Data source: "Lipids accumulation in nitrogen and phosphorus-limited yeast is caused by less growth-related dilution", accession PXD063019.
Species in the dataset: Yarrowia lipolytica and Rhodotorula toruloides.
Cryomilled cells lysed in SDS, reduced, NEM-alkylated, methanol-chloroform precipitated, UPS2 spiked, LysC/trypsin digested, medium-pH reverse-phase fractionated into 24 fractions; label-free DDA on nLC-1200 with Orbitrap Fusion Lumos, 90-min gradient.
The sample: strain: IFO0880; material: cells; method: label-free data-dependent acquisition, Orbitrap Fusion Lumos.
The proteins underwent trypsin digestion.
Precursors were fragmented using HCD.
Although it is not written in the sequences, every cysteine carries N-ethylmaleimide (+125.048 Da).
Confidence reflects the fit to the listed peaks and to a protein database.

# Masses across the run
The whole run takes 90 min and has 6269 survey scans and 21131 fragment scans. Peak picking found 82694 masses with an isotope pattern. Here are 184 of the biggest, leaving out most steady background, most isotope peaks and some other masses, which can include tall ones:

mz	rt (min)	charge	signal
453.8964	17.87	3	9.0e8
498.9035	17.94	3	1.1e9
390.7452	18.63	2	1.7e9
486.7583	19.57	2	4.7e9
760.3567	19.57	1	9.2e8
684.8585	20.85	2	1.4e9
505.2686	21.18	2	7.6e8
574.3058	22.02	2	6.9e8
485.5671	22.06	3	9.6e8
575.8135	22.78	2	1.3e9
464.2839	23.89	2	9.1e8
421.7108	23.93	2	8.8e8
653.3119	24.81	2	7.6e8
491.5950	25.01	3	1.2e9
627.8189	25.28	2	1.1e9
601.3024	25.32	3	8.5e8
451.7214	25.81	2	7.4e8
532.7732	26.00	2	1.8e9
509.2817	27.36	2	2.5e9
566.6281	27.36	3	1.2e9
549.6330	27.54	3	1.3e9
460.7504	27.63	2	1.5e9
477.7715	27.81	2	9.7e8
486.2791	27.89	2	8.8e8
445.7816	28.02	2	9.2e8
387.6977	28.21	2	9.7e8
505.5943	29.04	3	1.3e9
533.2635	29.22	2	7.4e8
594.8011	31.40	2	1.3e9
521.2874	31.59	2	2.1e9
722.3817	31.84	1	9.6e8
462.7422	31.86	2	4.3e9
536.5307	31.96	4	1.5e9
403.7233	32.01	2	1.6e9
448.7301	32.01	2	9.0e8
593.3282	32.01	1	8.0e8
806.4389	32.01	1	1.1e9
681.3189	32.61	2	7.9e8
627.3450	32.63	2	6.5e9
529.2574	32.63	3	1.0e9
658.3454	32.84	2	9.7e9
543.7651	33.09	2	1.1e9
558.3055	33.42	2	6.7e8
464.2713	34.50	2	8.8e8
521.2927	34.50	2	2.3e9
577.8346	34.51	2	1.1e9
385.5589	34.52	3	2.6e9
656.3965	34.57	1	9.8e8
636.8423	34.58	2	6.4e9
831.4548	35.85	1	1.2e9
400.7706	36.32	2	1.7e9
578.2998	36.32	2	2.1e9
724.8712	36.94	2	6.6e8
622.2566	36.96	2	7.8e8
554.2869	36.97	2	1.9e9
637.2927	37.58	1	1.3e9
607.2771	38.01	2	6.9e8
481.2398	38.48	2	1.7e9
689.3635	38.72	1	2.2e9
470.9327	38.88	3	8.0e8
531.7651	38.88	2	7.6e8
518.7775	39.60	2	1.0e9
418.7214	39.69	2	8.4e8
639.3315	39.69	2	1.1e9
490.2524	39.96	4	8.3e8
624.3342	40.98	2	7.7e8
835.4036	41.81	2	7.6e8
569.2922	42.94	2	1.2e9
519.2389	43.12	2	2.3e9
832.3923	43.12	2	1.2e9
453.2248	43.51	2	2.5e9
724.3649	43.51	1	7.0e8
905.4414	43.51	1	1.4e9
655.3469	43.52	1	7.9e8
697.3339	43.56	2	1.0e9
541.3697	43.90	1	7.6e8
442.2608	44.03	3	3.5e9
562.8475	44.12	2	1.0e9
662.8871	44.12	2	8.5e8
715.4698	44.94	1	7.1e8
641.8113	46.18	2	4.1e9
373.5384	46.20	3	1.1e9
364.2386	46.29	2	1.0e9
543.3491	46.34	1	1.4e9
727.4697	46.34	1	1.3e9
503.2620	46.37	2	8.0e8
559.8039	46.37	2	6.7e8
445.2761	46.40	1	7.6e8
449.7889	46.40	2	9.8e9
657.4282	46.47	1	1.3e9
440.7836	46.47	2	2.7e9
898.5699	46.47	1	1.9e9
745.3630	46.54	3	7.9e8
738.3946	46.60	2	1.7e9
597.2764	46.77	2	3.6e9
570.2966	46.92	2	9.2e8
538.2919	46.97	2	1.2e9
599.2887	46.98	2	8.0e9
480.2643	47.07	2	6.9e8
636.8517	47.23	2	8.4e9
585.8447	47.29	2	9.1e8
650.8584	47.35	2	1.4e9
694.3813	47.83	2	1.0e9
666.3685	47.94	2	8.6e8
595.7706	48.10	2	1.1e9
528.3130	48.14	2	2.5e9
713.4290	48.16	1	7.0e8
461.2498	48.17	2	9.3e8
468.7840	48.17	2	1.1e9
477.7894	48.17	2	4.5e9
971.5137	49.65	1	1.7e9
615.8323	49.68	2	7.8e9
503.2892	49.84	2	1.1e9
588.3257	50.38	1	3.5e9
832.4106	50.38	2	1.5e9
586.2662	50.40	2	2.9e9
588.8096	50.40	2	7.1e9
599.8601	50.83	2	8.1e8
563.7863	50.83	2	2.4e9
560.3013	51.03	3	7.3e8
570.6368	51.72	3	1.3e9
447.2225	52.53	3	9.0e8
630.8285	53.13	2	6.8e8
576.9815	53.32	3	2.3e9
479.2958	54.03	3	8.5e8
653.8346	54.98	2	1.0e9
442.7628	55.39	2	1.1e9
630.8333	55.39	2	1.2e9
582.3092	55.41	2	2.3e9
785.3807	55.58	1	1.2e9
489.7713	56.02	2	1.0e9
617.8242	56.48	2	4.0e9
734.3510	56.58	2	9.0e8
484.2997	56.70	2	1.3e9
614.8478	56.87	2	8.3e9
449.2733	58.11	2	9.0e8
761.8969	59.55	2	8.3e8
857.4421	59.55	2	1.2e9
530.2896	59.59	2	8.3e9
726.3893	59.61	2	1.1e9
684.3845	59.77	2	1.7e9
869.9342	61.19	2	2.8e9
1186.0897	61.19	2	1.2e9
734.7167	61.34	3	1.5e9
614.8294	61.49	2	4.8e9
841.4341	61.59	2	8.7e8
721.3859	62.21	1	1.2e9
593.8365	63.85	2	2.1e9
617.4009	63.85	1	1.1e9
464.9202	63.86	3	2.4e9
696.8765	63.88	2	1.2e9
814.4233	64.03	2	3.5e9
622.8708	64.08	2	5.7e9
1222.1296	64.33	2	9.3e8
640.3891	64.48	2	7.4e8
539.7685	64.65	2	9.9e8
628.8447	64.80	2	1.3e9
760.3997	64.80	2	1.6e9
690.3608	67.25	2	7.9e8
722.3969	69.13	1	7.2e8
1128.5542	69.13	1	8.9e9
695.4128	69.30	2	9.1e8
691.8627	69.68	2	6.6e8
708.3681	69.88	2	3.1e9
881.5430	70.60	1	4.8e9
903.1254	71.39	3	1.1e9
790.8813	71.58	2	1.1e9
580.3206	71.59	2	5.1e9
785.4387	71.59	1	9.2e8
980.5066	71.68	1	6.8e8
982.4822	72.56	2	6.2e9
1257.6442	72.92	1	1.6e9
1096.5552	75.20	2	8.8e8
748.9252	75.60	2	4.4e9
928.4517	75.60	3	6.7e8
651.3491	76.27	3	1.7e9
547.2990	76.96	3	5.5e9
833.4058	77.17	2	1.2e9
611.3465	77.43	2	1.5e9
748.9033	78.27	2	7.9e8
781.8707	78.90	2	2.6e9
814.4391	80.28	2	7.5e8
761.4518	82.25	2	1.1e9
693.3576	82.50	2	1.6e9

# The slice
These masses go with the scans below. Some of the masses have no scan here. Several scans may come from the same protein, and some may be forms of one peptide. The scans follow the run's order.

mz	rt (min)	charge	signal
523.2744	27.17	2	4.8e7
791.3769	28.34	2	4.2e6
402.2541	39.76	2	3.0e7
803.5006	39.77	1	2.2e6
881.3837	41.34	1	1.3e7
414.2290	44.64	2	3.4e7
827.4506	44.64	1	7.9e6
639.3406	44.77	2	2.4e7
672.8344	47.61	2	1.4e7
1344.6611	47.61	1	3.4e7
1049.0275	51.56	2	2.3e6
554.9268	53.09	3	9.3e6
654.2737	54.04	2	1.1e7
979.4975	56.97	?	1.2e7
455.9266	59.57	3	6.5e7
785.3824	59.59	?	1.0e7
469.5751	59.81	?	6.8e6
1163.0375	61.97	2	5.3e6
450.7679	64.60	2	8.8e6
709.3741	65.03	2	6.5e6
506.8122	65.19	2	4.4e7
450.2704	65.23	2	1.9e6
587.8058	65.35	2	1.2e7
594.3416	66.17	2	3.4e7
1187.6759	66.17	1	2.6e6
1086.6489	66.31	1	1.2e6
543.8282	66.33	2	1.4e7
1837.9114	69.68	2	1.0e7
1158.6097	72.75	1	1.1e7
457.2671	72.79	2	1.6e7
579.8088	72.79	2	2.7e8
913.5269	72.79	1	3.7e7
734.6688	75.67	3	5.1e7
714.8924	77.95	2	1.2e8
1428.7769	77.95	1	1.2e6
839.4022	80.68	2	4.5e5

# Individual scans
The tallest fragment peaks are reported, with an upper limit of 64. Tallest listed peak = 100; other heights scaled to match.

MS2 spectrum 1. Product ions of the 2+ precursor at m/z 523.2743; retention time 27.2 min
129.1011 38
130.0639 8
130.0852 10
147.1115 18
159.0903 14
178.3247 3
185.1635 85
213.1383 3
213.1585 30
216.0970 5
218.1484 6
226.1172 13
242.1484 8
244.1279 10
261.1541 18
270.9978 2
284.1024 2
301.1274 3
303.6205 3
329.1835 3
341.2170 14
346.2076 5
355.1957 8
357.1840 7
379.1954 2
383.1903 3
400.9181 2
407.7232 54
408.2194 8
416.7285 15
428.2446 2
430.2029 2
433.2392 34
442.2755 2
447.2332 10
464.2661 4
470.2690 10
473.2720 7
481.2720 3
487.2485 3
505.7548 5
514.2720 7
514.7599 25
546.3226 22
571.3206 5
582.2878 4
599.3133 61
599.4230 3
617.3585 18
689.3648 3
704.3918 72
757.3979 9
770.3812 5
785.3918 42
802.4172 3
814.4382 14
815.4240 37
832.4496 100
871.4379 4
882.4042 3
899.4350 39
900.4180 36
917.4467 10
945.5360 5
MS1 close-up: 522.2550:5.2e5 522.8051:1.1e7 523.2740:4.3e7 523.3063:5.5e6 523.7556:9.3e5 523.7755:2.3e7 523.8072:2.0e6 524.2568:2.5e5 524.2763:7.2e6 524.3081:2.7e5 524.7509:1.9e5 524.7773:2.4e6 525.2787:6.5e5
Peak labels:
y1 +K 147.1115
y2 +N 261.1541
y3 +W 447.2332
y5 +IE 689.3648
b3 +RAE 357.1840
b4 +I 470.2690
b5 +E 599.3133
b6 +W 785.3918
b7 +N 899.4350
y1-H2O 129.1011
y1-NH3 130.0852
y2-NH3 244.1279
y3-NH3 430.2029
y7-H2O 871.4379
b5-NH3 582.2878
b7-NH3 882.4042
a4 442.2755
a5 571.3206
a6 757.3979
precursor-H2O 2+ 514.2720
precursor-NH3 2+ 514.7599
Imm-W 159.0903
Proposed peptides:
1. RAEIEWNK (leaning, 80%)
Likely also present: VIQSAISQAK (2+), giving b2 213.1585, y2 218.1484, b3 341.2170, y3 346.2076, y4 433.2392, y5 546.3226, y6 617.3585, y7 704.3918, y8 832.4496, y9 945.5360

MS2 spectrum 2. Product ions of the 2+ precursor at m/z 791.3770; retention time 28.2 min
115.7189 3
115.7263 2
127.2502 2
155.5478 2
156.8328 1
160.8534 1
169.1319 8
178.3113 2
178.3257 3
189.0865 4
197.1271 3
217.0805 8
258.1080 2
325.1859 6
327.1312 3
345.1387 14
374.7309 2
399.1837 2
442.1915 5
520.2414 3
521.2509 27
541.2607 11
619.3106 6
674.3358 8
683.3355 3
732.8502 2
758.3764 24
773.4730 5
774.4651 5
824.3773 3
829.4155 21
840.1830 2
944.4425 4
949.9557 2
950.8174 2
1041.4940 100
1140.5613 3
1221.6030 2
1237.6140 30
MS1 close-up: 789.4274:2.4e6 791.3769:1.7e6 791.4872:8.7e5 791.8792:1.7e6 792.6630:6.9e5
Peak labels:
y7 758.3764
y8 +A 829.4155
y9 +D 944.4425
y10 +P 1041.4940
y10 2+ 521.2509
y11 +V 1140.5613
y12 +P 1237.6140
y12 2+ 619.3106
y13 2+ +Q 683.3355
b2 +SE 217.0805
b3 +Q 345.1387
b4 +P 442.1915
b5 +V 541.2607
b8 +PDA 824.3773
y13-H2O 2+ 674.3358
b3-H2O 327.1312
a2 189.0865
internal-PV-CO 169.1319
internal-PV 197.1271
internal-EQ 258.1080
internal-QPV 325.1859
Proposed peptides:
1. SEQPVPDAPPSQSSR (confident, 99%)

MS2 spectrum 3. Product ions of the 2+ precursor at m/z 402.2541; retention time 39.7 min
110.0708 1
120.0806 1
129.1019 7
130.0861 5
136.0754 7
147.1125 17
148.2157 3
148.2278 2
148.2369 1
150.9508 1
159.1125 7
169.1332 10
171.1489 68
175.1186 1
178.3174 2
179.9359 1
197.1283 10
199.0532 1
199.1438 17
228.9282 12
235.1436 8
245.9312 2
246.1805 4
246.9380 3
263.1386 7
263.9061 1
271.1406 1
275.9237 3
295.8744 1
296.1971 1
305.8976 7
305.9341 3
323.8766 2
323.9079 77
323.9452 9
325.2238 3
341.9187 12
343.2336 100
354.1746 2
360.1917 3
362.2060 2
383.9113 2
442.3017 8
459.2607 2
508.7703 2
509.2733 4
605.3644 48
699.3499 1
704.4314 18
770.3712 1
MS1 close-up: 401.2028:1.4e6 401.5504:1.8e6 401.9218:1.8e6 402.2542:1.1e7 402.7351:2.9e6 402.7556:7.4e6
Peak labels:
y1 +K 147.1125
y2 +V 246.1805
y3 +P 343.2336
y4 +V 442.3017
y5 +Y 605.3644
y6 +V 704.4314
b2 +VV 199.1438
b3 +Y 362.2060
y1-H2O 129.1019
y1-NH3 130.0861
y3-H2O 325.2238
a2 171.1489
internal-VP-CO 169.1332
internal-VP 197.1283
internal-VY-CO 235.1436
internal-VY 263.1386
internal-VPV 296.1971
internal-YVP 360.1917
internal-VYVP 459.2607
Imm-Y 136.0754
Proposed peptides:
1. VVYVPVK (confident, 98%)

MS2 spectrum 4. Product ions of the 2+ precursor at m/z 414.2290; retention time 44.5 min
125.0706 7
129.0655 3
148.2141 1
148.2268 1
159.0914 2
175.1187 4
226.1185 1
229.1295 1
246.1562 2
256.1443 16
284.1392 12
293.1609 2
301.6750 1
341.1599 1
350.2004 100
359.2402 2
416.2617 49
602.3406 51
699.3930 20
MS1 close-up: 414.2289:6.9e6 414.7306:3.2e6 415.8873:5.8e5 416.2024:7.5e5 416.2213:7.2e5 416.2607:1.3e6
Peak labels:
y1 +R 175.1187
y2 +A 246.1562
y3 +L 359.2402
y4 +G 416.2617
y5 +W 602.3406
y5 2+ 301.6750
y6 +P 699.3930
y6 2+ 350.2004
b2 +GA 129.0655
b3 +P 226.1185
y2-NH3 229.1295
y5-NH3 2+ 293.1609
internal-PW-CO 256.1443
internal-PW 284.1392
internal-PWG 341.1599
Imm-W 159.0914
Proposed peptides:
1. GAPWGLAR (confident, 99%)

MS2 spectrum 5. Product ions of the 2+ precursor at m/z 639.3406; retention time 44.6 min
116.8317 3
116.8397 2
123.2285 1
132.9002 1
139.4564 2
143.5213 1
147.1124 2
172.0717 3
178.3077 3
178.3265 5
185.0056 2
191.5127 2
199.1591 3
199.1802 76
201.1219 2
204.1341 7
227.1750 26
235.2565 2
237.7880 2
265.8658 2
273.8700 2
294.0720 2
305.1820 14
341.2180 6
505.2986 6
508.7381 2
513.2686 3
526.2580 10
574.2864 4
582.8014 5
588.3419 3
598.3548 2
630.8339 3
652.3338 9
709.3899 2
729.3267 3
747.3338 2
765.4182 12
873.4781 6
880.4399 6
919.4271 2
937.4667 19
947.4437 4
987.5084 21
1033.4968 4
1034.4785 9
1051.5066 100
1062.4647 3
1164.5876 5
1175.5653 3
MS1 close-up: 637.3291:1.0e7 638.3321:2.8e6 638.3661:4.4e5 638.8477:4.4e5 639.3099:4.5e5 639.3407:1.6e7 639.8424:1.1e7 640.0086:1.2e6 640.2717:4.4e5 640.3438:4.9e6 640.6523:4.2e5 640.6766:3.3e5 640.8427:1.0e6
Peak labels:
y1 +K 147.1124
y2 +G 204.1341
y3 +T 305.1820
y5 +TV 505.2986
y6 +M[+15.9949] 652.3338
y7 +I 765.4182
y8 +D 880.4399
y9 +G 937.4667
y10 +N 1051.5066
y10 2+ 526.2580
y11 +I 1164.5876
y11 2+ 582.8014
b2 +LI 227.1750
b3 +N 341.2180
b5 +GD 513.2686
y10-CH4SO 987.5084
y10-H2O 1033.4968
y10-NH3 1034.4785
y11-NH3 2+ 574.2864
b7-CH4SO 709.3899
a2 199.1802
precursor-NH3 2+ 630.8339
internal-NG 172.0717
internal-TV 201.1219
Proposed peptides:
1. LINGDIM[+15.9949]TVTGK (confident, 99%)

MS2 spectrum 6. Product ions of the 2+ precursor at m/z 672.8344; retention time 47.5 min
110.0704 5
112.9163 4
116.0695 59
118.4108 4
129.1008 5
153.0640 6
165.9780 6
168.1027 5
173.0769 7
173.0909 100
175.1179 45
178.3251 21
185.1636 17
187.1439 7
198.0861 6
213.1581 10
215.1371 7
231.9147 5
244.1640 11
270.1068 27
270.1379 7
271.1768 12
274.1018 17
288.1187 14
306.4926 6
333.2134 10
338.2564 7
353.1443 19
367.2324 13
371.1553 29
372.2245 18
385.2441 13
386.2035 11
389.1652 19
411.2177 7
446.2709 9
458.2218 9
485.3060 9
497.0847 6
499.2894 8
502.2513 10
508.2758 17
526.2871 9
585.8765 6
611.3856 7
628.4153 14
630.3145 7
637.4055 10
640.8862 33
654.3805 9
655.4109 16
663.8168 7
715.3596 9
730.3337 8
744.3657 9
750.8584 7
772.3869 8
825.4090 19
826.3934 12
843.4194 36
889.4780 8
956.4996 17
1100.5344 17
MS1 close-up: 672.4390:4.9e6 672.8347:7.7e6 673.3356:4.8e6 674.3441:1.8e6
Peak labels:
y1 +P 116.0695
y2 +G 173.0909
y3 +D 288.1187
y4 +T 389.1652
y5 +I 502.2513
y7 +GA 630.3145
b2 +LV 213.1581
b5 +TNA 499.2894
b7 +SE 715.3596
b8 +G 772.3869
b9 +A 843.4194
b10 +I 956.4996
y3-H2O 270.1068
y4-H2O 371.1553
b4-NH3 411.2177
b9-H2O 825.4090
b9-NH3 826.3934
a2 185.1636
internal-IT-CO 187.1439
internal-IT 215.1371
internal-SEG 274.1018
internal-VTNA 386.2035
Proposed peptides:
1. LVTNASEGAITDGP (confident, 98%)

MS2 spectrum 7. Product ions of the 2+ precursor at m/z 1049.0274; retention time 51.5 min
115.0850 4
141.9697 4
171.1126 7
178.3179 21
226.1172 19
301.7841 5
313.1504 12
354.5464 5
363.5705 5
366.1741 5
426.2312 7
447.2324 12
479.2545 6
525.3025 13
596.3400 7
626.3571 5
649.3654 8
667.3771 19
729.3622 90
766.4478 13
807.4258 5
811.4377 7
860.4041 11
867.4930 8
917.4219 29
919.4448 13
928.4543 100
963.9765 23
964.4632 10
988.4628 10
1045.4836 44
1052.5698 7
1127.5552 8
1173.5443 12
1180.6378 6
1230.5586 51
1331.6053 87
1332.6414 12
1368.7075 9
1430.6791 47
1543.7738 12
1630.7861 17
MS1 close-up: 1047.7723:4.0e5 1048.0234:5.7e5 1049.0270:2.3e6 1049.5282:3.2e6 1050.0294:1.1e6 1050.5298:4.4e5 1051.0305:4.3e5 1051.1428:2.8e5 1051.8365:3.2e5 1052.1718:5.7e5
Peak labels:
y5 447.2324
y8 +PGQ 729.3622
y9 +M 860.4041
y10 +G 917.4219
y11 +A 988.4628
y12 +G 1045.4836
y13 +Q 1173.5443
y14 +G 1230.5586
y15 +T 1331.6053
y16 +V 1430.6791
y17 +L 1543.7738
y18 +S 1630.7861
y20 2+ +PQ 928.4543
y21 2+ +A 963.9765
b2 +AV 171.1126
b7 667.3771
b8 +V 766.4478
b9 +T 867.4930
b11 +GQ 1052.5698
b13 +GA 1180.6378
b15 +GM 1368.7075
y20-H2O 2+ 919.4448
b7-H2O 649.3654
internal-PQ 226.1172
internal-PQS 313.1504
internal-PQSL 426.2312
internal-PQSLV 525.3025
Proposed peptides:
1. AVAPQSLVTGQGAGMPGQGSGAR (confident, 99%)

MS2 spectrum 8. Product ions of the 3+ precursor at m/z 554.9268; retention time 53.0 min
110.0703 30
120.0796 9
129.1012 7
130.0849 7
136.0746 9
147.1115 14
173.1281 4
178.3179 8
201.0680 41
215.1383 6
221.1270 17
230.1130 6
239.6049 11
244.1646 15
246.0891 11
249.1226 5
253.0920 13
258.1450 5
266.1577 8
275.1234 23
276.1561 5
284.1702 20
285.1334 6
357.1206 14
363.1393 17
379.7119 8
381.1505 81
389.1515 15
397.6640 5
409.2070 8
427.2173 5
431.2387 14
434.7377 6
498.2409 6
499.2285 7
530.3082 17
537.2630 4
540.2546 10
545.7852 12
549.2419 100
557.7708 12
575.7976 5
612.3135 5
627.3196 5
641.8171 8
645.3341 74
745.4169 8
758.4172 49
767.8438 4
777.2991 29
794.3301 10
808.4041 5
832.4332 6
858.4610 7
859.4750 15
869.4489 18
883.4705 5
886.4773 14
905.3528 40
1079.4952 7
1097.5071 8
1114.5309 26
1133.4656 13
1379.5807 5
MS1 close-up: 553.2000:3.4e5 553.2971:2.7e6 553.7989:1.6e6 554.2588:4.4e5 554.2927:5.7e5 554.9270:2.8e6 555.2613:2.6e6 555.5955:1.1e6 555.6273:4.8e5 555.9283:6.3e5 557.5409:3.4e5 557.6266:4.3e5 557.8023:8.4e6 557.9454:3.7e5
Peak labels:
y1 +K 147.1115
y2 +H 284.1702
y3 +F 431.2387
y4 +V 530.3082
y5 +D 645.3341
y6 +L 758.4172
y6 2+ 379.7119
y7 +Q 886.4773
y8 +C 1114.5309
y8 2+ 557.7708
y10 2+ +PA 641.8171
b2 +HD 253.0920
b3 +Q 381.1505
b4 2+ +P 239.6049
b5 +A 549.2419
b5 2+ 275.1234
b6 +C 777.2991
b6 2+ 389.1515
b7 +Q 905.3528
b9 +LD 1133.4656
y1-H2O 129.1012
y1-NH3 130.0849
y2-H2O 266.1577
y5-H2O 627.3196
y7-NH3 869.4489
y7-H2O 2+ 434.7377
y8-NH3 1097.5071
b3-H2O 363.1393
internal-FH 285.1334
internal-CQ 357.1206
internal-DVFH 499.2285
Imm-H 110.0703
Imm-F 120.0796
Proposed peptides:
1. HDQPACQLDVFHK (confident, 99%)

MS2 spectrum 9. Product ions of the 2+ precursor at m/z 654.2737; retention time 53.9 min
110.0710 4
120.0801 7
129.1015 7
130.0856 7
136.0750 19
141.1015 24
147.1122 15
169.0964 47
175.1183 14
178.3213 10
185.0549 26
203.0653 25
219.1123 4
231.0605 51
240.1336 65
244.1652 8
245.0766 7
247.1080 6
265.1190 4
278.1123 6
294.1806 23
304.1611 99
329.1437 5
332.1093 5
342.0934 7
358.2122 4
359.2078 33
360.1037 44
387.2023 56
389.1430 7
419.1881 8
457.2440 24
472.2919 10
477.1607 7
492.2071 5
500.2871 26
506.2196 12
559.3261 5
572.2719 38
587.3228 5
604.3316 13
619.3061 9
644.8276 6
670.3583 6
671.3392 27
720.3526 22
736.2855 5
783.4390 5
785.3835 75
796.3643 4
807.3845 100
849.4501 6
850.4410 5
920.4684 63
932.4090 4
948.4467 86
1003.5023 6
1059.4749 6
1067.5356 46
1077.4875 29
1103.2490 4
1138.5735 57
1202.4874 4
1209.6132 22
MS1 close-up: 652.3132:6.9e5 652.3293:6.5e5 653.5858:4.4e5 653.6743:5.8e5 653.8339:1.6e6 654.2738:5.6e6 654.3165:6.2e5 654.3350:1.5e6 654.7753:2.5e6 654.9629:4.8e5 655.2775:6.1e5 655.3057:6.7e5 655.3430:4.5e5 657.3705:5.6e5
Peak labels:
y1 +K 147.1122
y2 +F 294.1806
y3 +Y 457.2440
y4 +D 572.2719
y5 +V 671.3392
y6 +N 785.3835
y7 +Y 948.4467
y8 +E 1077.4875
b2 +DD 231.0605
b3 +E 360.1037
b6 +YNV 736.2855
y1-H2O 129.1015
y1-NH3 130.0856
y8-H2O 1059.4749
b3-H2O 342.0934
a2 203.0653
a3 332.1093
internal-NVD 329.1437
internal-YNVD 492.2071
Imm-F 120.0801
Imm-Y 136.0750
Proposed peptides:
1. DDEYNVDYFK (confident, 99%)

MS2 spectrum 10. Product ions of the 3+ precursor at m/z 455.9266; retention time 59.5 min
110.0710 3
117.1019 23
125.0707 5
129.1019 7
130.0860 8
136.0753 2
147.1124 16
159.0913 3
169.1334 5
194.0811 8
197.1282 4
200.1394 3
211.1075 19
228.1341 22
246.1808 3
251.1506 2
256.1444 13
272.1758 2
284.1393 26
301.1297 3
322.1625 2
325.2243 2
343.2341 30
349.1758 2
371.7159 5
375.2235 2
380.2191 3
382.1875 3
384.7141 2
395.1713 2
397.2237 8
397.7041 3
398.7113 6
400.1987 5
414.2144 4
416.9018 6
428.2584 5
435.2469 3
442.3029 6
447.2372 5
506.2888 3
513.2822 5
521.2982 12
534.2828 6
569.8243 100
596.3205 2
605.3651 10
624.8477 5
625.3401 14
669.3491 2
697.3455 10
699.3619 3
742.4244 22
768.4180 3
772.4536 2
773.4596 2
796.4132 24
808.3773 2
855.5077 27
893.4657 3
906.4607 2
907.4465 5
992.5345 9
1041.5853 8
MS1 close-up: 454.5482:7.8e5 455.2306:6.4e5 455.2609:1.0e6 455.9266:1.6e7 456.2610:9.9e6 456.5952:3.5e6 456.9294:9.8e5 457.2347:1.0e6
Peak labels:
y1 +K 147.1124
y2 +V 246.1808
y3 +P 343.2341
y4 +V 442.3029
y5 +Y 605.3651
y6 +H 742.4244
y6 2+ 371.7159
y7 +L 855.5077
y7 2+ 428.2584
y8 +W 1041.5853
y8 2+ 521.2982
y9 2+ +P 569.8243
y9 3+ 380.2191
b2 +VQ 228.1341
y1-H2O 129.1019
y1-NH3 130.0860
y3-H2O 325.2243
y10-NH3 2+ 625.3401
b2-NH3 211.1075
b7-H2O 906.4607
b7-NH3 907.4465
a2 200.1394
internal-VP-CO 169.1334
internal-VP 197.1282
internal-LH 251.1506
internal-PW-CO 256.1444
internal-PW 284.1393
internal-HY 301.1297
internal-PWL 397.2237
internal-HYV 400.1987
internal-LHY 414.2144
internal-LHYV 513.2822
internal-PWLH 534.2828
internal-PWLHY 697.3455
internal-PWLHYV 796.4132
Imm-H 110.0710
Imm-Y 136.0753
Imm-W 159.0913
Proposed peptides:
1. VQPWLHYVPVK (confident, 99%)

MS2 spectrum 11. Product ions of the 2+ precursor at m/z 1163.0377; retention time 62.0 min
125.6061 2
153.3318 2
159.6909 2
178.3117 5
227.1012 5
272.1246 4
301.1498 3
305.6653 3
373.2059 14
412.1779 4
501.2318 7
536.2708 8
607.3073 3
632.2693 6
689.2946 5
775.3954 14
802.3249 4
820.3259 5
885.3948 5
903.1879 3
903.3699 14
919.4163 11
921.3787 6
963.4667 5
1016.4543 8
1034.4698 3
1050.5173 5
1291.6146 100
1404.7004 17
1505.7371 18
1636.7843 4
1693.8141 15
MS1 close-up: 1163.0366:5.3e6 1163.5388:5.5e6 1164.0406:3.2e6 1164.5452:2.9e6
Peak labels:
y3 +PEK 373.2059
y4 +Y 536.2708
y5 +A 607.3073
y7 +PA 775.3954
y9 +ST 963.4667
y10 +S 1050.5173
y13 +PGS 1291.6146
y14 +L 1404.7004
y15 +T 1505.7371
y16 +M 1636.7843
y17 +G 1693.8141
b4 301.1498
b6 +EA 501.2318
b7 +M 632.2693
b8 +G 689.2946
b9 +M 820.3259
b10 +T 921.3787
b11 +L 1034.4698
b5-H2O 412.1779
b9-H2O 802.3249
b10-H2O 903.3699
b11-H2O 1016.4543
internal-PE 227.1012
internal-AAE 272.1246
Proposed peptides:
1. ASAAEAMGMTLPGSSSTPAAYPEK (confident, 99%)

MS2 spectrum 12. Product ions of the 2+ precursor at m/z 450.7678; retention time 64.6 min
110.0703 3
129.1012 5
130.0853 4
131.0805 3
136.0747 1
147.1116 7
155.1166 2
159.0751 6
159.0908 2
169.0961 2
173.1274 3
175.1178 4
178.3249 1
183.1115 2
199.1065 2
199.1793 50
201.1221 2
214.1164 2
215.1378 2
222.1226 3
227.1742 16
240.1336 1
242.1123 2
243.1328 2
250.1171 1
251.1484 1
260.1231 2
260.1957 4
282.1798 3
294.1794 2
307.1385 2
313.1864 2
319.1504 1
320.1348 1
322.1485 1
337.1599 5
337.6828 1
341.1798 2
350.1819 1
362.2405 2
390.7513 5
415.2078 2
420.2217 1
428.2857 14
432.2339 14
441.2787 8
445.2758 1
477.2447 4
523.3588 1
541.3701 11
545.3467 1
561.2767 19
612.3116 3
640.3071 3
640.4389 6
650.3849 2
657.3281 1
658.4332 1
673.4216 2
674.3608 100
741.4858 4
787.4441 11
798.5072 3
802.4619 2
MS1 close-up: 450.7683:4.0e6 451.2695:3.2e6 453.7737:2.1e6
Peak labels:
y1 +R 175.1178
y3 +WA 432.2339
y4 +E 561.2767
y5 +L 674.3608
y5 2+ 337.6828
y6 +I 787.4441
b2 +LI 227.1742
y3-NH3 415.2078
y5-NH3 657.3281
a2 199.1793
internal-LE-CO 215.1378
internal-LE 243.1328
Imm-W 159.0908
Proposed peptides:
1. LILEWAR (fairly confident, 85%)

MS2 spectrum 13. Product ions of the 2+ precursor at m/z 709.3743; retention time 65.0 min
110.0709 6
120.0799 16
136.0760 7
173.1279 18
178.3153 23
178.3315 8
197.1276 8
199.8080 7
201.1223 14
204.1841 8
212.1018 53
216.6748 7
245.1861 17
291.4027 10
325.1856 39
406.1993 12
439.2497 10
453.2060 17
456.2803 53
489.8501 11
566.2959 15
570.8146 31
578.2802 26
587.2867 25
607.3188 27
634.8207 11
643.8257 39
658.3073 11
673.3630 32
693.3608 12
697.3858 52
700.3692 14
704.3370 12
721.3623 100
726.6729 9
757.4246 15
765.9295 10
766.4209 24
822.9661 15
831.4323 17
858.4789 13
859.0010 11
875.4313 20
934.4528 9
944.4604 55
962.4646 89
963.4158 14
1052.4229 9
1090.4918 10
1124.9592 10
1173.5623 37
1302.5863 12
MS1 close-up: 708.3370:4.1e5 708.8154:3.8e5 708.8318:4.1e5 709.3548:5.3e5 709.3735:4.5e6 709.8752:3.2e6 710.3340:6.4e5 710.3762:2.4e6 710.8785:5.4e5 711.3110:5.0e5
Peak labels:
y2 +LL 245.1861
y4 +PN 456.2803
y7 +PGS 697.3858
b6 607.3188
b7 +N 721.3623
b9 +PG 875.4313
b10 +S 962.4646
b12 +PN 1173.5623
b12 2+ 587.2867
b13 2+ +L 643.8257
y4-NH3 439.2497
b7-NH3 704.3370
b10-H2O 944.4604
b12-H2O 2+ 578.2802
b13-H2O 2+ 634.8207
precursor-H2O 2+ 700.3692
internal-NP 212.1018
internal-LNP 325.1856
internal-PGSPN 453.2060
internal-PGSPNL 566.2959
Imm-H 110.0709
Proposed peptides:
1. GALHDLNPGSPNLL (fairly confident, 90%)

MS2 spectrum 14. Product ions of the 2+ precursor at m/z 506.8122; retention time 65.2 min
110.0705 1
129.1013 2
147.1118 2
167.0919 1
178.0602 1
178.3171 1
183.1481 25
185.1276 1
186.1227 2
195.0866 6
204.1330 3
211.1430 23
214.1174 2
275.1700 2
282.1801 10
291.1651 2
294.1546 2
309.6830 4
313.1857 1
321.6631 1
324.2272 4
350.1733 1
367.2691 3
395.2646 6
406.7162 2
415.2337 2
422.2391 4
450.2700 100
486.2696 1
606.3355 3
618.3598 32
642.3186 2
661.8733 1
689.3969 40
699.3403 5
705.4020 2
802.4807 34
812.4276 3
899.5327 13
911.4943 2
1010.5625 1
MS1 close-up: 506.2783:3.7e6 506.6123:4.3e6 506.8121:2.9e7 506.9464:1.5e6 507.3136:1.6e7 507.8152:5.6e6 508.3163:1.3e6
Peak labels:
y1 +K 147.1118
y2 +G 204.1330
y3 +A 275.1700
y4 +F 422.2391
y6 +PV 618.3598
y6 2+ 309.6830
y7 +A 689.3969
y8 +I 802.4807
y9 +P 899.5327
y9 2+ 450.2700
b2 +LP 211.1430
b3 +I 324.2272
b4 +A 395.2646
y1-H2O 129.1013
y2-H2O 186.1227
a2 183.1481
a4 367.2691
internal-IA 185.1276
internal-PIA 282.1801
internal-APVF 415.2337
Proposed peptides:
1. LPIAPVFAGK (confident, 99%)
Likely also present: GHVNVVVIGHVDSGK (3+), giving b2 195.0866, y3 291.1651, b3 294.1546, b6 606.3355, y6 642.3186, y7 699.3403, b7 705.4020, y8 812.4276, y9 911.4943, y10 1010.5625

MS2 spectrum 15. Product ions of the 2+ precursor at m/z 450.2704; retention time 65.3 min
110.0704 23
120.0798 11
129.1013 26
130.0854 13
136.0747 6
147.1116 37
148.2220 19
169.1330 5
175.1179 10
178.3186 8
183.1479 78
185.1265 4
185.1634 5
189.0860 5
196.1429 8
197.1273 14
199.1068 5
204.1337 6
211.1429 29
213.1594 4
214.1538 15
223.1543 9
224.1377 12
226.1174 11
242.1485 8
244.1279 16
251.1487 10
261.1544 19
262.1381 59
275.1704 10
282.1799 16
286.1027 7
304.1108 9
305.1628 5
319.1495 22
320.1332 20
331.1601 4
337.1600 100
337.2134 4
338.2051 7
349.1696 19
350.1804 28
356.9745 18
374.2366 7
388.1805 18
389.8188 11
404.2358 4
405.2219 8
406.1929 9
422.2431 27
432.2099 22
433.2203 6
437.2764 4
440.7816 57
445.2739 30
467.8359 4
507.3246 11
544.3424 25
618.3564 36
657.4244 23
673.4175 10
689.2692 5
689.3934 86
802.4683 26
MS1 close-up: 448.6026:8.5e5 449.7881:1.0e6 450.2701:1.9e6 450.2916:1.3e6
Compared with scan 14, the neutral mass is about 113.08 Da lighter. Recurring here: scan 14's y1, y2, y3, y4, y6, y7 and y8. Moved by the same mass: that scan's b3 to 211.1429 (b2 here), b4 to 282.1799 (b3 here).
Peak labels:
y1 +K 147.1116
y2 +G 204.1337
y3 +A 275.1704
y4 +F 422.2431
y5 2+ +V 261.1544
y6 +P 618.3564
y7 +A 689.3934
y8 +I 802.4683
b2 +PI 211.1429
b3 +A 282.1799
y1-H2O 129.1013
y1-NH3 130.0854
a2 183.1479
Imm-F 120.0798
Proposed peptides:
1. PIAPVFAGK (confident, 99%)

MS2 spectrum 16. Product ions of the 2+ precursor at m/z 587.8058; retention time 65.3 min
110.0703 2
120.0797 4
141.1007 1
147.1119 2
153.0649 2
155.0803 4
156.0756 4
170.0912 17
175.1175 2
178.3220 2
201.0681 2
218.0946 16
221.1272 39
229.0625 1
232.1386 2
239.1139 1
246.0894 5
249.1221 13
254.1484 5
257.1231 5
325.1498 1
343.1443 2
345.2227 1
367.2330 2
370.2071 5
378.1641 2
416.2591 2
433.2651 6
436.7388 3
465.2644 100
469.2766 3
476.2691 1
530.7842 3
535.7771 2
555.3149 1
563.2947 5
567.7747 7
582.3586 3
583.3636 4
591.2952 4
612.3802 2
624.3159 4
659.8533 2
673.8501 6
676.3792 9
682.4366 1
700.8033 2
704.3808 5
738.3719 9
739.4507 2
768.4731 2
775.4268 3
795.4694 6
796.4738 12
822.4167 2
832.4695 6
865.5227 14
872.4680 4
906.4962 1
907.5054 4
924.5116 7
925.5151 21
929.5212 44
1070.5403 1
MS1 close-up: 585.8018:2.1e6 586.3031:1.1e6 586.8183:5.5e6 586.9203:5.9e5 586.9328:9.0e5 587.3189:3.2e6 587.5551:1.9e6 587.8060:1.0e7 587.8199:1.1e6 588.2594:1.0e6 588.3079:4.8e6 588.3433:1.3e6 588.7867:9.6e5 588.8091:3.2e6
Peak labels:
y1 +R 175.1175
y2 +G 232.1386
y3 +L 345.2227
y4 +A 416.2591
y5 +M[+15.9949] 563.2947
y6 +L 676.3792
y8 +GV 832.4695
y9 +P 929.5212
y9 2+ 465.2644
y10 2+ +M 530.7842
b2 +NM 246.0894
b3 +P 343.1443
y6-CH4SO 612.3802
y8-CH4SO 768.4731
y9-CH4SO 865.5227
y9-CH4SO 2+ 433.2651
b2-NH3 229.0625
a2 218.0946
internal-PG 155.0803
internal-PGV 254.1484
internal-PGVL 367.2330
Proposed peptides:
1. NMPGVLM[+15.9949]ALGR (confident, 99%)

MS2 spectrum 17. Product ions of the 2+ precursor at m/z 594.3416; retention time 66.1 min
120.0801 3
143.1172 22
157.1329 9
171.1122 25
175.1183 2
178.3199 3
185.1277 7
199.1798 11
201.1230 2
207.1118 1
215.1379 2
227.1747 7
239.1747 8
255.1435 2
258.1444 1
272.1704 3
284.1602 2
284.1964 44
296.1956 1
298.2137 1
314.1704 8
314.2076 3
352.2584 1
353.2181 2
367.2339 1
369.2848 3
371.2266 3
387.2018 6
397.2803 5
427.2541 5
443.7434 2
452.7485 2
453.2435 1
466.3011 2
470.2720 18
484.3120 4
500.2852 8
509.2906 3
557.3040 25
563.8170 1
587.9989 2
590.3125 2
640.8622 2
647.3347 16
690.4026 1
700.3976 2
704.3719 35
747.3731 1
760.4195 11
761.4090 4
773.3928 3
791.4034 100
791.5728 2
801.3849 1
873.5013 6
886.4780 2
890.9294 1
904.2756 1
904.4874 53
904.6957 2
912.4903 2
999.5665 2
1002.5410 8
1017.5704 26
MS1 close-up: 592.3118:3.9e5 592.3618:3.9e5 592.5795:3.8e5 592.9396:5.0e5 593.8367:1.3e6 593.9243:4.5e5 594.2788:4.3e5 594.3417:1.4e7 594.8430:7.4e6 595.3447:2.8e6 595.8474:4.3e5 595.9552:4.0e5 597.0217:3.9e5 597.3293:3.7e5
Peak labels:
y1 +R 175.1183
y2 +P 272.1704
y4 +PT 470.2720
y5 +S 557.3040
y6 +F 704.3719
y7 +S 791.4034
y8 +L 904.4874
y8 2+ 452.7485
y9 +L 1017.5704
y9 2+ 509.2906
b2 +AV 171.1122
b3 +L 284.1964
b4 +L 397.2803
b5 +S 484.3120
y2-NH3 255.1435
y4-NH3 453.2435
y7-H2O 773.3928
y7-H2O 2+ 387.2018
y8-H2O 886.4780
y8-H2O 2+ 443.7434
y9-H2O 999.5665
y9-H2O 2+ 500.2852
b5-H2O 466.3011
b7-H2O 700.3976
a2 143.1172
a4 369.2848
internal-LL-CO 199.1798
internal-LS 201.1230
internal-LL 227.1747
internal-LLS-H2O 296.1956
internal-LLS 314.2076
Imm-F 120.0801
Proposed peptides:
1. AVLLSFSPTPR (confident, 99%)
Likely also present: AIEILGGELGSK (2+), giving b2 185.1277, b3 314.1704, b4 427.2541, y6 590.3125, y7 647.3347, y8 760.4195, y9 873.5013, y10 1002.5410

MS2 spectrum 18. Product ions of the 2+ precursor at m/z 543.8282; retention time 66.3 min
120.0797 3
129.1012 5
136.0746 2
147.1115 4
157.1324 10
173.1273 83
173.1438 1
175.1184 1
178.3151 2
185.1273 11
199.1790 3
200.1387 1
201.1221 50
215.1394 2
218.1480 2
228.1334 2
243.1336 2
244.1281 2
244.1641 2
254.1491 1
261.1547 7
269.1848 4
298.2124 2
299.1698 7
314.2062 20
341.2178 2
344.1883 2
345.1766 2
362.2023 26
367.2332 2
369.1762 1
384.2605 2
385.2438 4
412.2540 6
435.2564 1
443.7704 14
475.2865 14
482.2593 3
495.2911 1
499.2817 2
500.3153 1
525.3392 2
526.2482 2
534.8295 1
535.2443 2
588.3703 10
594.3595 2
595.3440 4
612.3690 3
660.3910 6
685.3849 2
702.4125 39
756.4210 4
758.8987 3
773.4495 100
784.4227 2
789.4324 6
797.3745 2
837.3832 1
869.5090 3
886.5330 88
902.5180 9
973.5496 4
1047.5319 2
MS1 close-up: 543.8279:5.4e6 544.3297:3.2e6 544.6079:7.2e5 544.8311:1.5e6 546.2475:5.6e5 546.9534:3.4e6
Peak labels:
y1 +K 147.1115
y2 +N 261.1547
y3 +T 362.2023
y4 +I 475.2865
y5 +L 588.3703
y6 +N 702.4125
y7 +A 773.4495
y8 +I 886.5330
y8 2+ 443.7704
y9 2+ +L 500.3153
b2 +SL 201.1221
b3 +I 314.2062
b4 +A 385.2438
b5 +N 499.2817
b6 +L 612.3690
y1-H2O 129.1012
y2-NH3 244.1281
y3-H2O 344.1883
y3-NH3 345.1766
y6-NH3 685.3849
y7-NH3 756.4210
y8-NH3 869.5090
y8-NH3 2+ 435.2564
b4-H2O 367.2332
b5-NH3 482.2593
b6-H2O 594.3595
b6-NH3 595.3440
a2 173.1273
internal-IA-CO 157.1324
internal-IA 185.1273
internal-NL-CO 200.1387
internal-IT 215.1394
internal-NL 228.1334
internal-LIA 298.2124
internal-IAN 299.1698
internal-NLI 341.2178
internal-LIAN 412.2540
Proposed peptides:
1. SLIANLITNK (confident, 99%)

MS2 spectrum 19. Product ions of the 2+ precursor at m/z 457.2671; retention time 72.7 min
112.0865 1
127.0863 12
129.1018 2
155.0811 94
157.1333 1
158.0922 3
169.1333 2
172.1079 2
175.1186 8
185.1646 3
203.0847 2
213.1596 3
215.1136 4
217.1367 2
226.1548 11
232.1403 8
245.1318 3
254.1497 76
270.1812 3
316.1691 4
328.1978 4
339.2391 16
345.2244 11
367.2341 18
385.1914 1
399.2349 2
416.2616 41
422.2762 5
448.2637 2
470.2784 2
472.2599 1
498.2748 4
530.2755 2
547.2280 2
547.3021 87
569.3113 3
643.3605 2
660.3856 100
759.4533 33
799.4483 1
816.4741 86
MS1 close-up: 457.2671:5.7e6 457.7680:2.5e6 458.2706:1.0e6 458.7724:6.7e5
Relative to scan 16, the neutral mass is about 261.08 Da lighter. Recurring here: that scan's y1, y2, y3 and y4.
Peak labels:
y1 +R 175.1186
y2 +G 232.1403
y3 +L 345.2244
y4 +A 416.2616
y5 +M 547.3021
y6 +L 660.3856
y7 +V 759.4533
y8 +G 816.4741
b2 +PG 155.0811
b3 +V 254.1497
b4 +L 367.2341
b5 +M 498.2748
b6 +A 569.3113
y1-NH3 158.0922
y2-NH3 215.1136
y3-NH3 328.1978
y4-NH3 399.2349
y5-NH3 530.2755
y6-NH3 643.3605
y8-NH3 799.4483
a2 127.0863
a3 226.1548
a4 339.2391
a5 470.2784
precursor-H2O 2+ 448.2637
internal-VL-CO 185.1646
internal-MA 203.0847
internal-VL 213.1596
internal-LM-CO 217.1367
internal-LM 245.1318
internal-GVL 270.1812
internal-LMA 316.1691
Imm-R-NH3 112.0865
Proposed peptides:
1. PGVLMALGR (confident, 99%)

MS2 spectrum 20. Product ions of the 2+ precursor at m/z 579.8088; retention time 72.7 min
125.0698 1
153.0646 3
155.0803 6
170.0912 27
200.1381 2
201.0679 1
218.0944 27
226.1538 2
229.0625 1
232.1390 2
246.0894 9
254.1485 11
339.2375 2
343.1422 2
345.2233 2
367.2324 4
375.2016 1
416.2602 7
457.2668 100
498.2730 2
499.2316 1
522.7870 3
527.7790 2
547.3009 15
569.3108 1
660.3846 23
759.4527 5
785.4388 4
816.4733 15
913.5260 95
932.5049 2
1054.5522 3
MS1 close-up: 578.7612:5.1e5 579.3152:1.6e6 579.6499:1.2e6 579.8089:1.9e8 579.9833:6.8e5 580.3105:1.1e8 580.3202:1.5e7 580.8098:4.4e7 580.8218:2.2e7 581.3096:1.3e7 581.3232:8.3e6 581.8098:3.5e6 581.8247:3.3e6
Compared with scan 16, this peptide measures about 15.99 Da lighter. Shared peaks include scan 16's b2, b3, y2, y3 and y4. Moved by the same mass, divided by the ion's charge: scan 16's y5 to 547.3009, y6 to 660.3846, y8 to 816.4733, y9 to 913.5260, y9 2+ to 457.2668.
Peak labels:
y2 +GR 232.1390
y3 +L 345.2233
y4 +A 416.2602
y5 +M 547.3009
y6 +L 660.3846
y7 +V 759.4527
y8 +G 816.4733
y9 +P 913.5260
y9 2+ 457.2668
y10 2+ +M 522.7870
b2 +NM 246.0894
b3 +P 343.1422
b5 +GV 499.2316
b2-NH3 229.0625
a2 218.0944
internal-PG 155.0803
internal-PGV 254.1485
internal-PGVL 367.2324
internal-PGVLM 498.2730
internal-PGVLMA 569.3108
Proposed peptides:
1. NMPGVLMALGR (confident, 99%)

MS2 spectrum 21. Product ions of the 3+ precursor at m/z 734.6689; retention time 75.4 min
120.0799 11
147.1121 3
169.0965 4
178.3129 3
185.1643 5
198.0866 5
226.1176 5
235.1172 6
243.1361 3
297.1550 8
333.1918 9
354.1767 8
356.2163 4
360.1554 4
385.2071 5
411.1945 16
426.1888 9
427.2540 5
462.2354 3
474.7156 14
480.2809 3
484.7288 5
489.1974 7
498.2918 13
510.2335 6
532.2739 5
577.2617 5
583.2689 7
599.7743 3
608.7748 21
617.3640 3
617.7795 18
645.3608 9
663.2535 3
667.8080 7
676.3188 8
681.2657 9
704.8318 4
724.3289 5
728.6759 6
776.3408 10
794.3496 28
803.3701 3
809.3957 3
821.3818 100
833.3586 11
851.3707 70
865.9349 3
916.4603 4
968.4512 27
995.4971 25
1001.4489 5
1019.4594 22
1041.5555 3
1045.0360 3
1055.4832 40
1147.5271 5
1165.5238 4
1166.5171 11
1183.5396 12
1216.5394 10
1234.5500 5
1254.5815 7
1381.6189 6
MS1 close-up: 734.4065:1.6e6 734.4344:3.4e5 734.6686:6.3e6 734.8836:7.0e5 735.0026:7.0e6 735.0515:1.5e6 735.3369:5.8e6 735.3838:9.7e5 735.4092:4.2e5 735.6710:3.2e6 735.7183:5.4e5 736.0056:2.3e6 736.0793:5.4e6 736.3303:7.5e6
Peak labels: no assignments
Proposed peptides: none found

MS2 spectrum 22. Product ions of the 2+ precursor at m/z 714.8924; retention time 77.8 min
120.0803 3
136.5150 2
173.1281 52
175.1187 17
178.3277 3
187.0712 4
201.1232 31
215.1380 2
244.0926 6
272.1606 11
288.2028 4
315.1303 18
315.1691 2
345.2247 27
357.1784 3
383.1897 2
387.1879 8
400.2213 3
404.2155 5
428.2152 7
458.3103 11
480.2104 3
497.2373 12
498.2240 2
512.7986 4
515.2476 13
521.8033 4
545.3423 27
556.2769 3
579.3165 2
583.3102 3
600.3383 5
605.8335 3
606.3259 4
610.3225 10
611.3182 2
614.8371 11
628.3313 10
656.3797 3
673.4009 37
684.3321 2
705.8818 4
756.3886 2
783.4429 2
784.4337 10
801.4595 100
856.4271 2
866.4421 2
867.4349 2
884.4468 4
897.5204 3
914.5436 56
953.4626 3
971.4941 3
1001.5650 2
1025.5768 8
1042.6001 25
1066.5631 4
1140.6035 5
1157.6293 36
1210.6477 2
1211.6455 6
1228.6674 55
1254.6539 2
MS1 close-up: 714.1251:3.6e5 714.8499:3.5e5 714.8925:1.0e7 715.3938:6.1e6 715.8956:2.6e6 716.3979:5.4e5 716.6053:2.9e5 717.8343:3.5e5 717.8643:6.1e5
Peak labels:
y1 +R 175.1187
y2 +I 288.2028
y3 +G 345.2247
y4 +L 458.3103
y5 +S 545.3423
y6 +Q 673.4009
y7 +Q 801.4595
y8 +I 914.5436
y9 +Q 1042.6001
y9 2+ 521.8033
y10 +D 1157.6293
y10 2+ 579.3165
y11 +A 1228.6674
y11 2+ 614.8371
b2 +SI 201.1232
b3 +A 272.1606
b4 +D 387.1879
b5 +Q 515.2476
b6 +I 628.3313
b7 +Q 756.3886
b8 +Q 884.4468
y6-NH3 656.3797
y7-H2O 783.4429
y7-NH3 784.4337
y8-NH3 897.5204
y9-NH3 1025.5768
y9-H2O 2+ 512.7986
y10-NH3 1140.6035
y11-H2O 1210.6477
y11-NH3 1211.6455
y11-H2O 2+ 605.8335
y11-NH3 2+ 606.3259
b5-H2O 497.2373
b5-NH3 498.2240
b6-H2O 610.3225
b8-H2O 866.4421
b9-H2O 953.4626
b10-H2O 1066.5631
a2 173.1281
a6 600.3383
precursor-H2O 2+ 705.8818
internal-AD 187.0712
internal-DQ 244.0926
internal-ADQ 315.1303
internal-DQI 357.1784
internal-IADQ 428.2152
Proposed peptides:
1. SIADQIQQSLGIR (confident, 99%)

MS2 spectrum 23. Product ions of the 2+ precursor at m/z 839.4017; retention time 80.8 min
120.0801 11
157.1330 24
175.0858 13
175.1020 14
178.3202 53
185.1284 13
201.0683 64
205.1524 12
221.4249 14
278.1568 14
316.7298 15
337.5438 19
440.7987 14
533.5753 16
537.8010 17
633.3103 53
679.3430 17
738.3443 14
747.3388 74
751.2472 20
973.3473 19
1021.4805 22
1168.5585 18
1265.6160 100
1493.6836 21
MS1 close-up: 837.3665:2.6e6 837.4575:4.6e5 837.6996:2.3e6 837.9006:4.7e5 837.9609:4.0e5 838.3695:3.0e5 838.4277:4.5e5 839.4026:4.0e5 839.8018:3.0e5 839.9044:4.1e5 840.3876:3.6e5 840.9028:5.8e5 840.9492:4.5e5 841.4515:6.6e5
Peak labels:
y2 +MK 278.1568
y6 679.3430
y9 +DNL 1021.4805
y10 +F 1168.5585
y11 +P 1265.6160
y11 2+ 633.3103
y12 +C 1493.6836
y12 2+ 747.3388
b2 +AL 185.1284
y12-H2O 2+ 738.3443
a2 157.1330
Imm-F 120.0801
Proposed peptides:
1. ALCPFDNLQSVSMK (fairly confident, 90%)

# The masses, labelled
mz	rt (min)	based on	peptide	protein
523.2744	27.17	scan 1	RAEIEWNK (uncertain)	BY PROTMAP: gi|472586200|gb|EMS23728.1| glycosyltransferase family 90 protein [Rhodosporidium toruloides NP11] gi|647397714|emb|CDR40950.1| RHTO0S05e09538g1_1 [Rhodosporidium toruloides] (A0A0K3CKP4), if the peptide is right
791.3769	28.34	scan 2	SEQPVPDAPPSQSSR	Amino-acid acetyltransferase, mitochondrial (A0A0K3CJG3)
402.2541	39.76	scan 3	VVYVPVK	Ubiquitin-activating enzyme E1-like (A0A0K3CII7)
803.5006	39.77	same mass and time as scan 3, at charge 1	VVYVPVK	Ubiquitin-activating enzyme E1-like (A0A0K3CII7)
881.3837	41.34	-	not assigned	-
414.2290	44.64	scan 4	GAPWGLAR	Uncharacterized protein (A0A2T0A406)
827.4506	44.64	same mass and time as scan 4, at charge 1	GAPWGLAR	Uncharacterized protein (A0A2T0A406)
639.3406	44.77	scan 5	LINGDIM[+15.9949]TVTGK	dihydroxy-acid dehydratase (A0A0K3CMD9)
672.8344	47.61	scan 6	LVTNASEGAITDGP	dihydroxy-acid dehydratase (A0A0K3CMD9)
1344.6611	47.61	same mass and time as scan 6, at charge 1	LVTNASEGAITDGP	dihydroxy-acid dehydratase (A0A0K3CMD9)
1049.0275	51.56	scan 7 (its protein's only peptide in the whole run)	AVAPQSLVTGQGAGMPGQGSGAR	Transcription factor iws1 (A0A0K3CD64) (rests on one peptide)
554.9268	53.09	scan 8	HDQPACQLDVFHK	BY PROTMAP: gi|472586200|gb|EMS23728.1| glycosyltransferase family 90 protein [Rhodosporidium toruloides NP11] gi|647397714|emb|CDR40950.1| RHTO0S05e09538g1_1 [Rhodosporidium toruloides] (A0A0K3CKP4)
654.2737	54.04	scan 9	DDEYNVDYFK	Ubiquitin-activating enzyme E1-like (A0A0K3CII7)
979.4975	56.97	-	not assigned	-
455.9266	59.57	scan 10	VQPWLHYVPVK	BY PROTMAP: gi|472586200|gb|EMS23728.1| glycosyltransferase family 90 protein [Rhodosporidium toruloides NP11] gi|647397714|emb|CDR40950.1| RHTO0S05e09538g1_1 [Rhodosporidium toruloides] (A0A0K3CKP4)
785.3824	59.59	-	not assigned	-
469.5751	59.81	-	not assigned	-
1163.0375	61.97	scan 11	ASAAEAMGMTLPGSSSTPAAYPEK	dihydroxy-acid dehydratase (A0A0K3CMD9)
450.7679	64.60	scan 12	LILEWAR	BY PROTMAP: gi|472586200|gb|EMS23728.1| glycosyltransferase family 90 protein [Rhodosporidium toruloides NP11] gi|647397714|emb|CDR40950.1| RHTO0S05e09538g1_1 [Rhodosporidium toruloides] (A0A0K3CKP4)
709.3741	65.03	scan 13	GALHDLNPGSPNLL	Uncharacterized protein (A0A2T0A406)
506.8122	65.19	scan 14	LPIAPVFAGK	RPA43 OB domain-containing protein (A0A2S9ZWE4)
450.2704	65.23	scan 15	PIAPVFAGK	RPA43 OB domain-containing protein (A0A2S9ZWE4)
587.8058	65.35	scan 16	NMPGVLM[+15.9949]ALGR	dihydroxy-acid dehydratase (A0A0K3CMD9)
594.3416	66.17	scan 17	AVLLSFSPTPR	RPA43 OB domain-containing protein (A0A2S9ZWE4)
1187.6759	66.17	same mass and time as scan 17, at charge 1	AVLLSFSPTPR	RPA43 OB domain-containing protein (A0A2S9ZWE4)
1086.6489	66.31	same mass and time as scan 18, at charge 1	SLIANLITNK	Amino-acid acetyltransferase, mitochondrial (A0A0K3CJG3)
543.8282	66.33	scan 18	SLIANLITNK	Amino-acid acetyltransferase, mitochondrial (A0A0K3CJG3)
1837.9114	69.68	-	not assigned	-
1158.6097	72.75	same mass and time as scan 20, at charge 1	NMPGVLMALGR	dihydroxy-acid dehydratase (A0A0K3CMD9)
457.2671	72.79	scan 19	PGVLMALGR	dihydroxy-acid dehydratase (A0A0K3CMD9)
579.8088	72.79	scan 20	NMPGVLMALGR	dihydroxy-acid dehydratase (A0A0K3CMD9)
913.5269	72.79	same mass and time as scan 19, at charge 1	PGVLMALGR	dihydroxy-acid dehydratase (A0A0K3CMD9)
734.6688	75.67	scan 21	not assigned	-
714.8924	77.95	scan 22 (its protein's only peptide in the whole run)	SIADQIQQSLGIR	Inositol hexakisphosphate and diphosphoinositol-pentakisphosphate kinase (A0A2T0A0H9) (rests on one peptide)
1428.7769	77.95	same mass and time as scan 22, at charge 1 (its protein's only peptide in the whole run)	SIADQIQQSLGIR	Inositol hexakisphosphate and diphosphoinositol-pentakisphosphate kinase (A0A2T0A0H9) (rests on one peptide)
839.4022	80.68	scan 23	ALCPFDNLQSVSMK	RPA43 OB domain-containing protein (A0A2S9ZWE4)

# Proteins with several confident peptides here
- Scans 2 and 18: 2 peptides of Amino-acid acetyltransferase, mitochondrial (FGENESH: predicted gene_8.498, A0A0K3CJG3). These scans cover residues 82-96 and 442-451 of its 963 residues.
- Scans 3 and 9: 2 peptides of Ubiquitin-activating enzyme E1-like (FGENESH: predicted gene_10.172, A0A0K3CII7). These scans cover residues 111-120 and 459-465 of its 647 residues.
- Scans 4 and 13: 2 peptides of Uncharacterized protein (AAT19DRAFT_16672, A0A2T0A406). These scans cover residues 163-170 and 472-485 of its 551 residues.
- Scans 5, 6, 11, 16, 19 and 20: 5 peptides of dihydroxy-acid dehydratase (FGENESH: predicted gene_10.338, A0A0K3CMD9). These scans cover residues 143-153, 227-250, 358-369 and 569-582 of its 582 residues.
- Scans 8, 10 and 12: 3 peptides of BY PROTMAP: gi|472586200|gb|EMS23728.1| glycosyltransferase family 90 protein [Rhodosporidium toruloides NP11] gi|647397714|emb|CDR40950.1| RHTO0S05e09538g1_1 [Rhodosporidium toruloides] (FGENESH: predicted gene_12.255, A0A0K3CKP4). These scans cover residues 308-320, 619-629 and 683-689 of its 707 residues. Scan 1 may belong here too.
- Scans 14, 15, 17 and 23: 4 peptides of RPA43 OB domain-containing protein (AAT19DRAFT_11725, A0A2S9ZWE4). These scans cover residues 34-43, 75-85 and 96-109 of its 529 residues.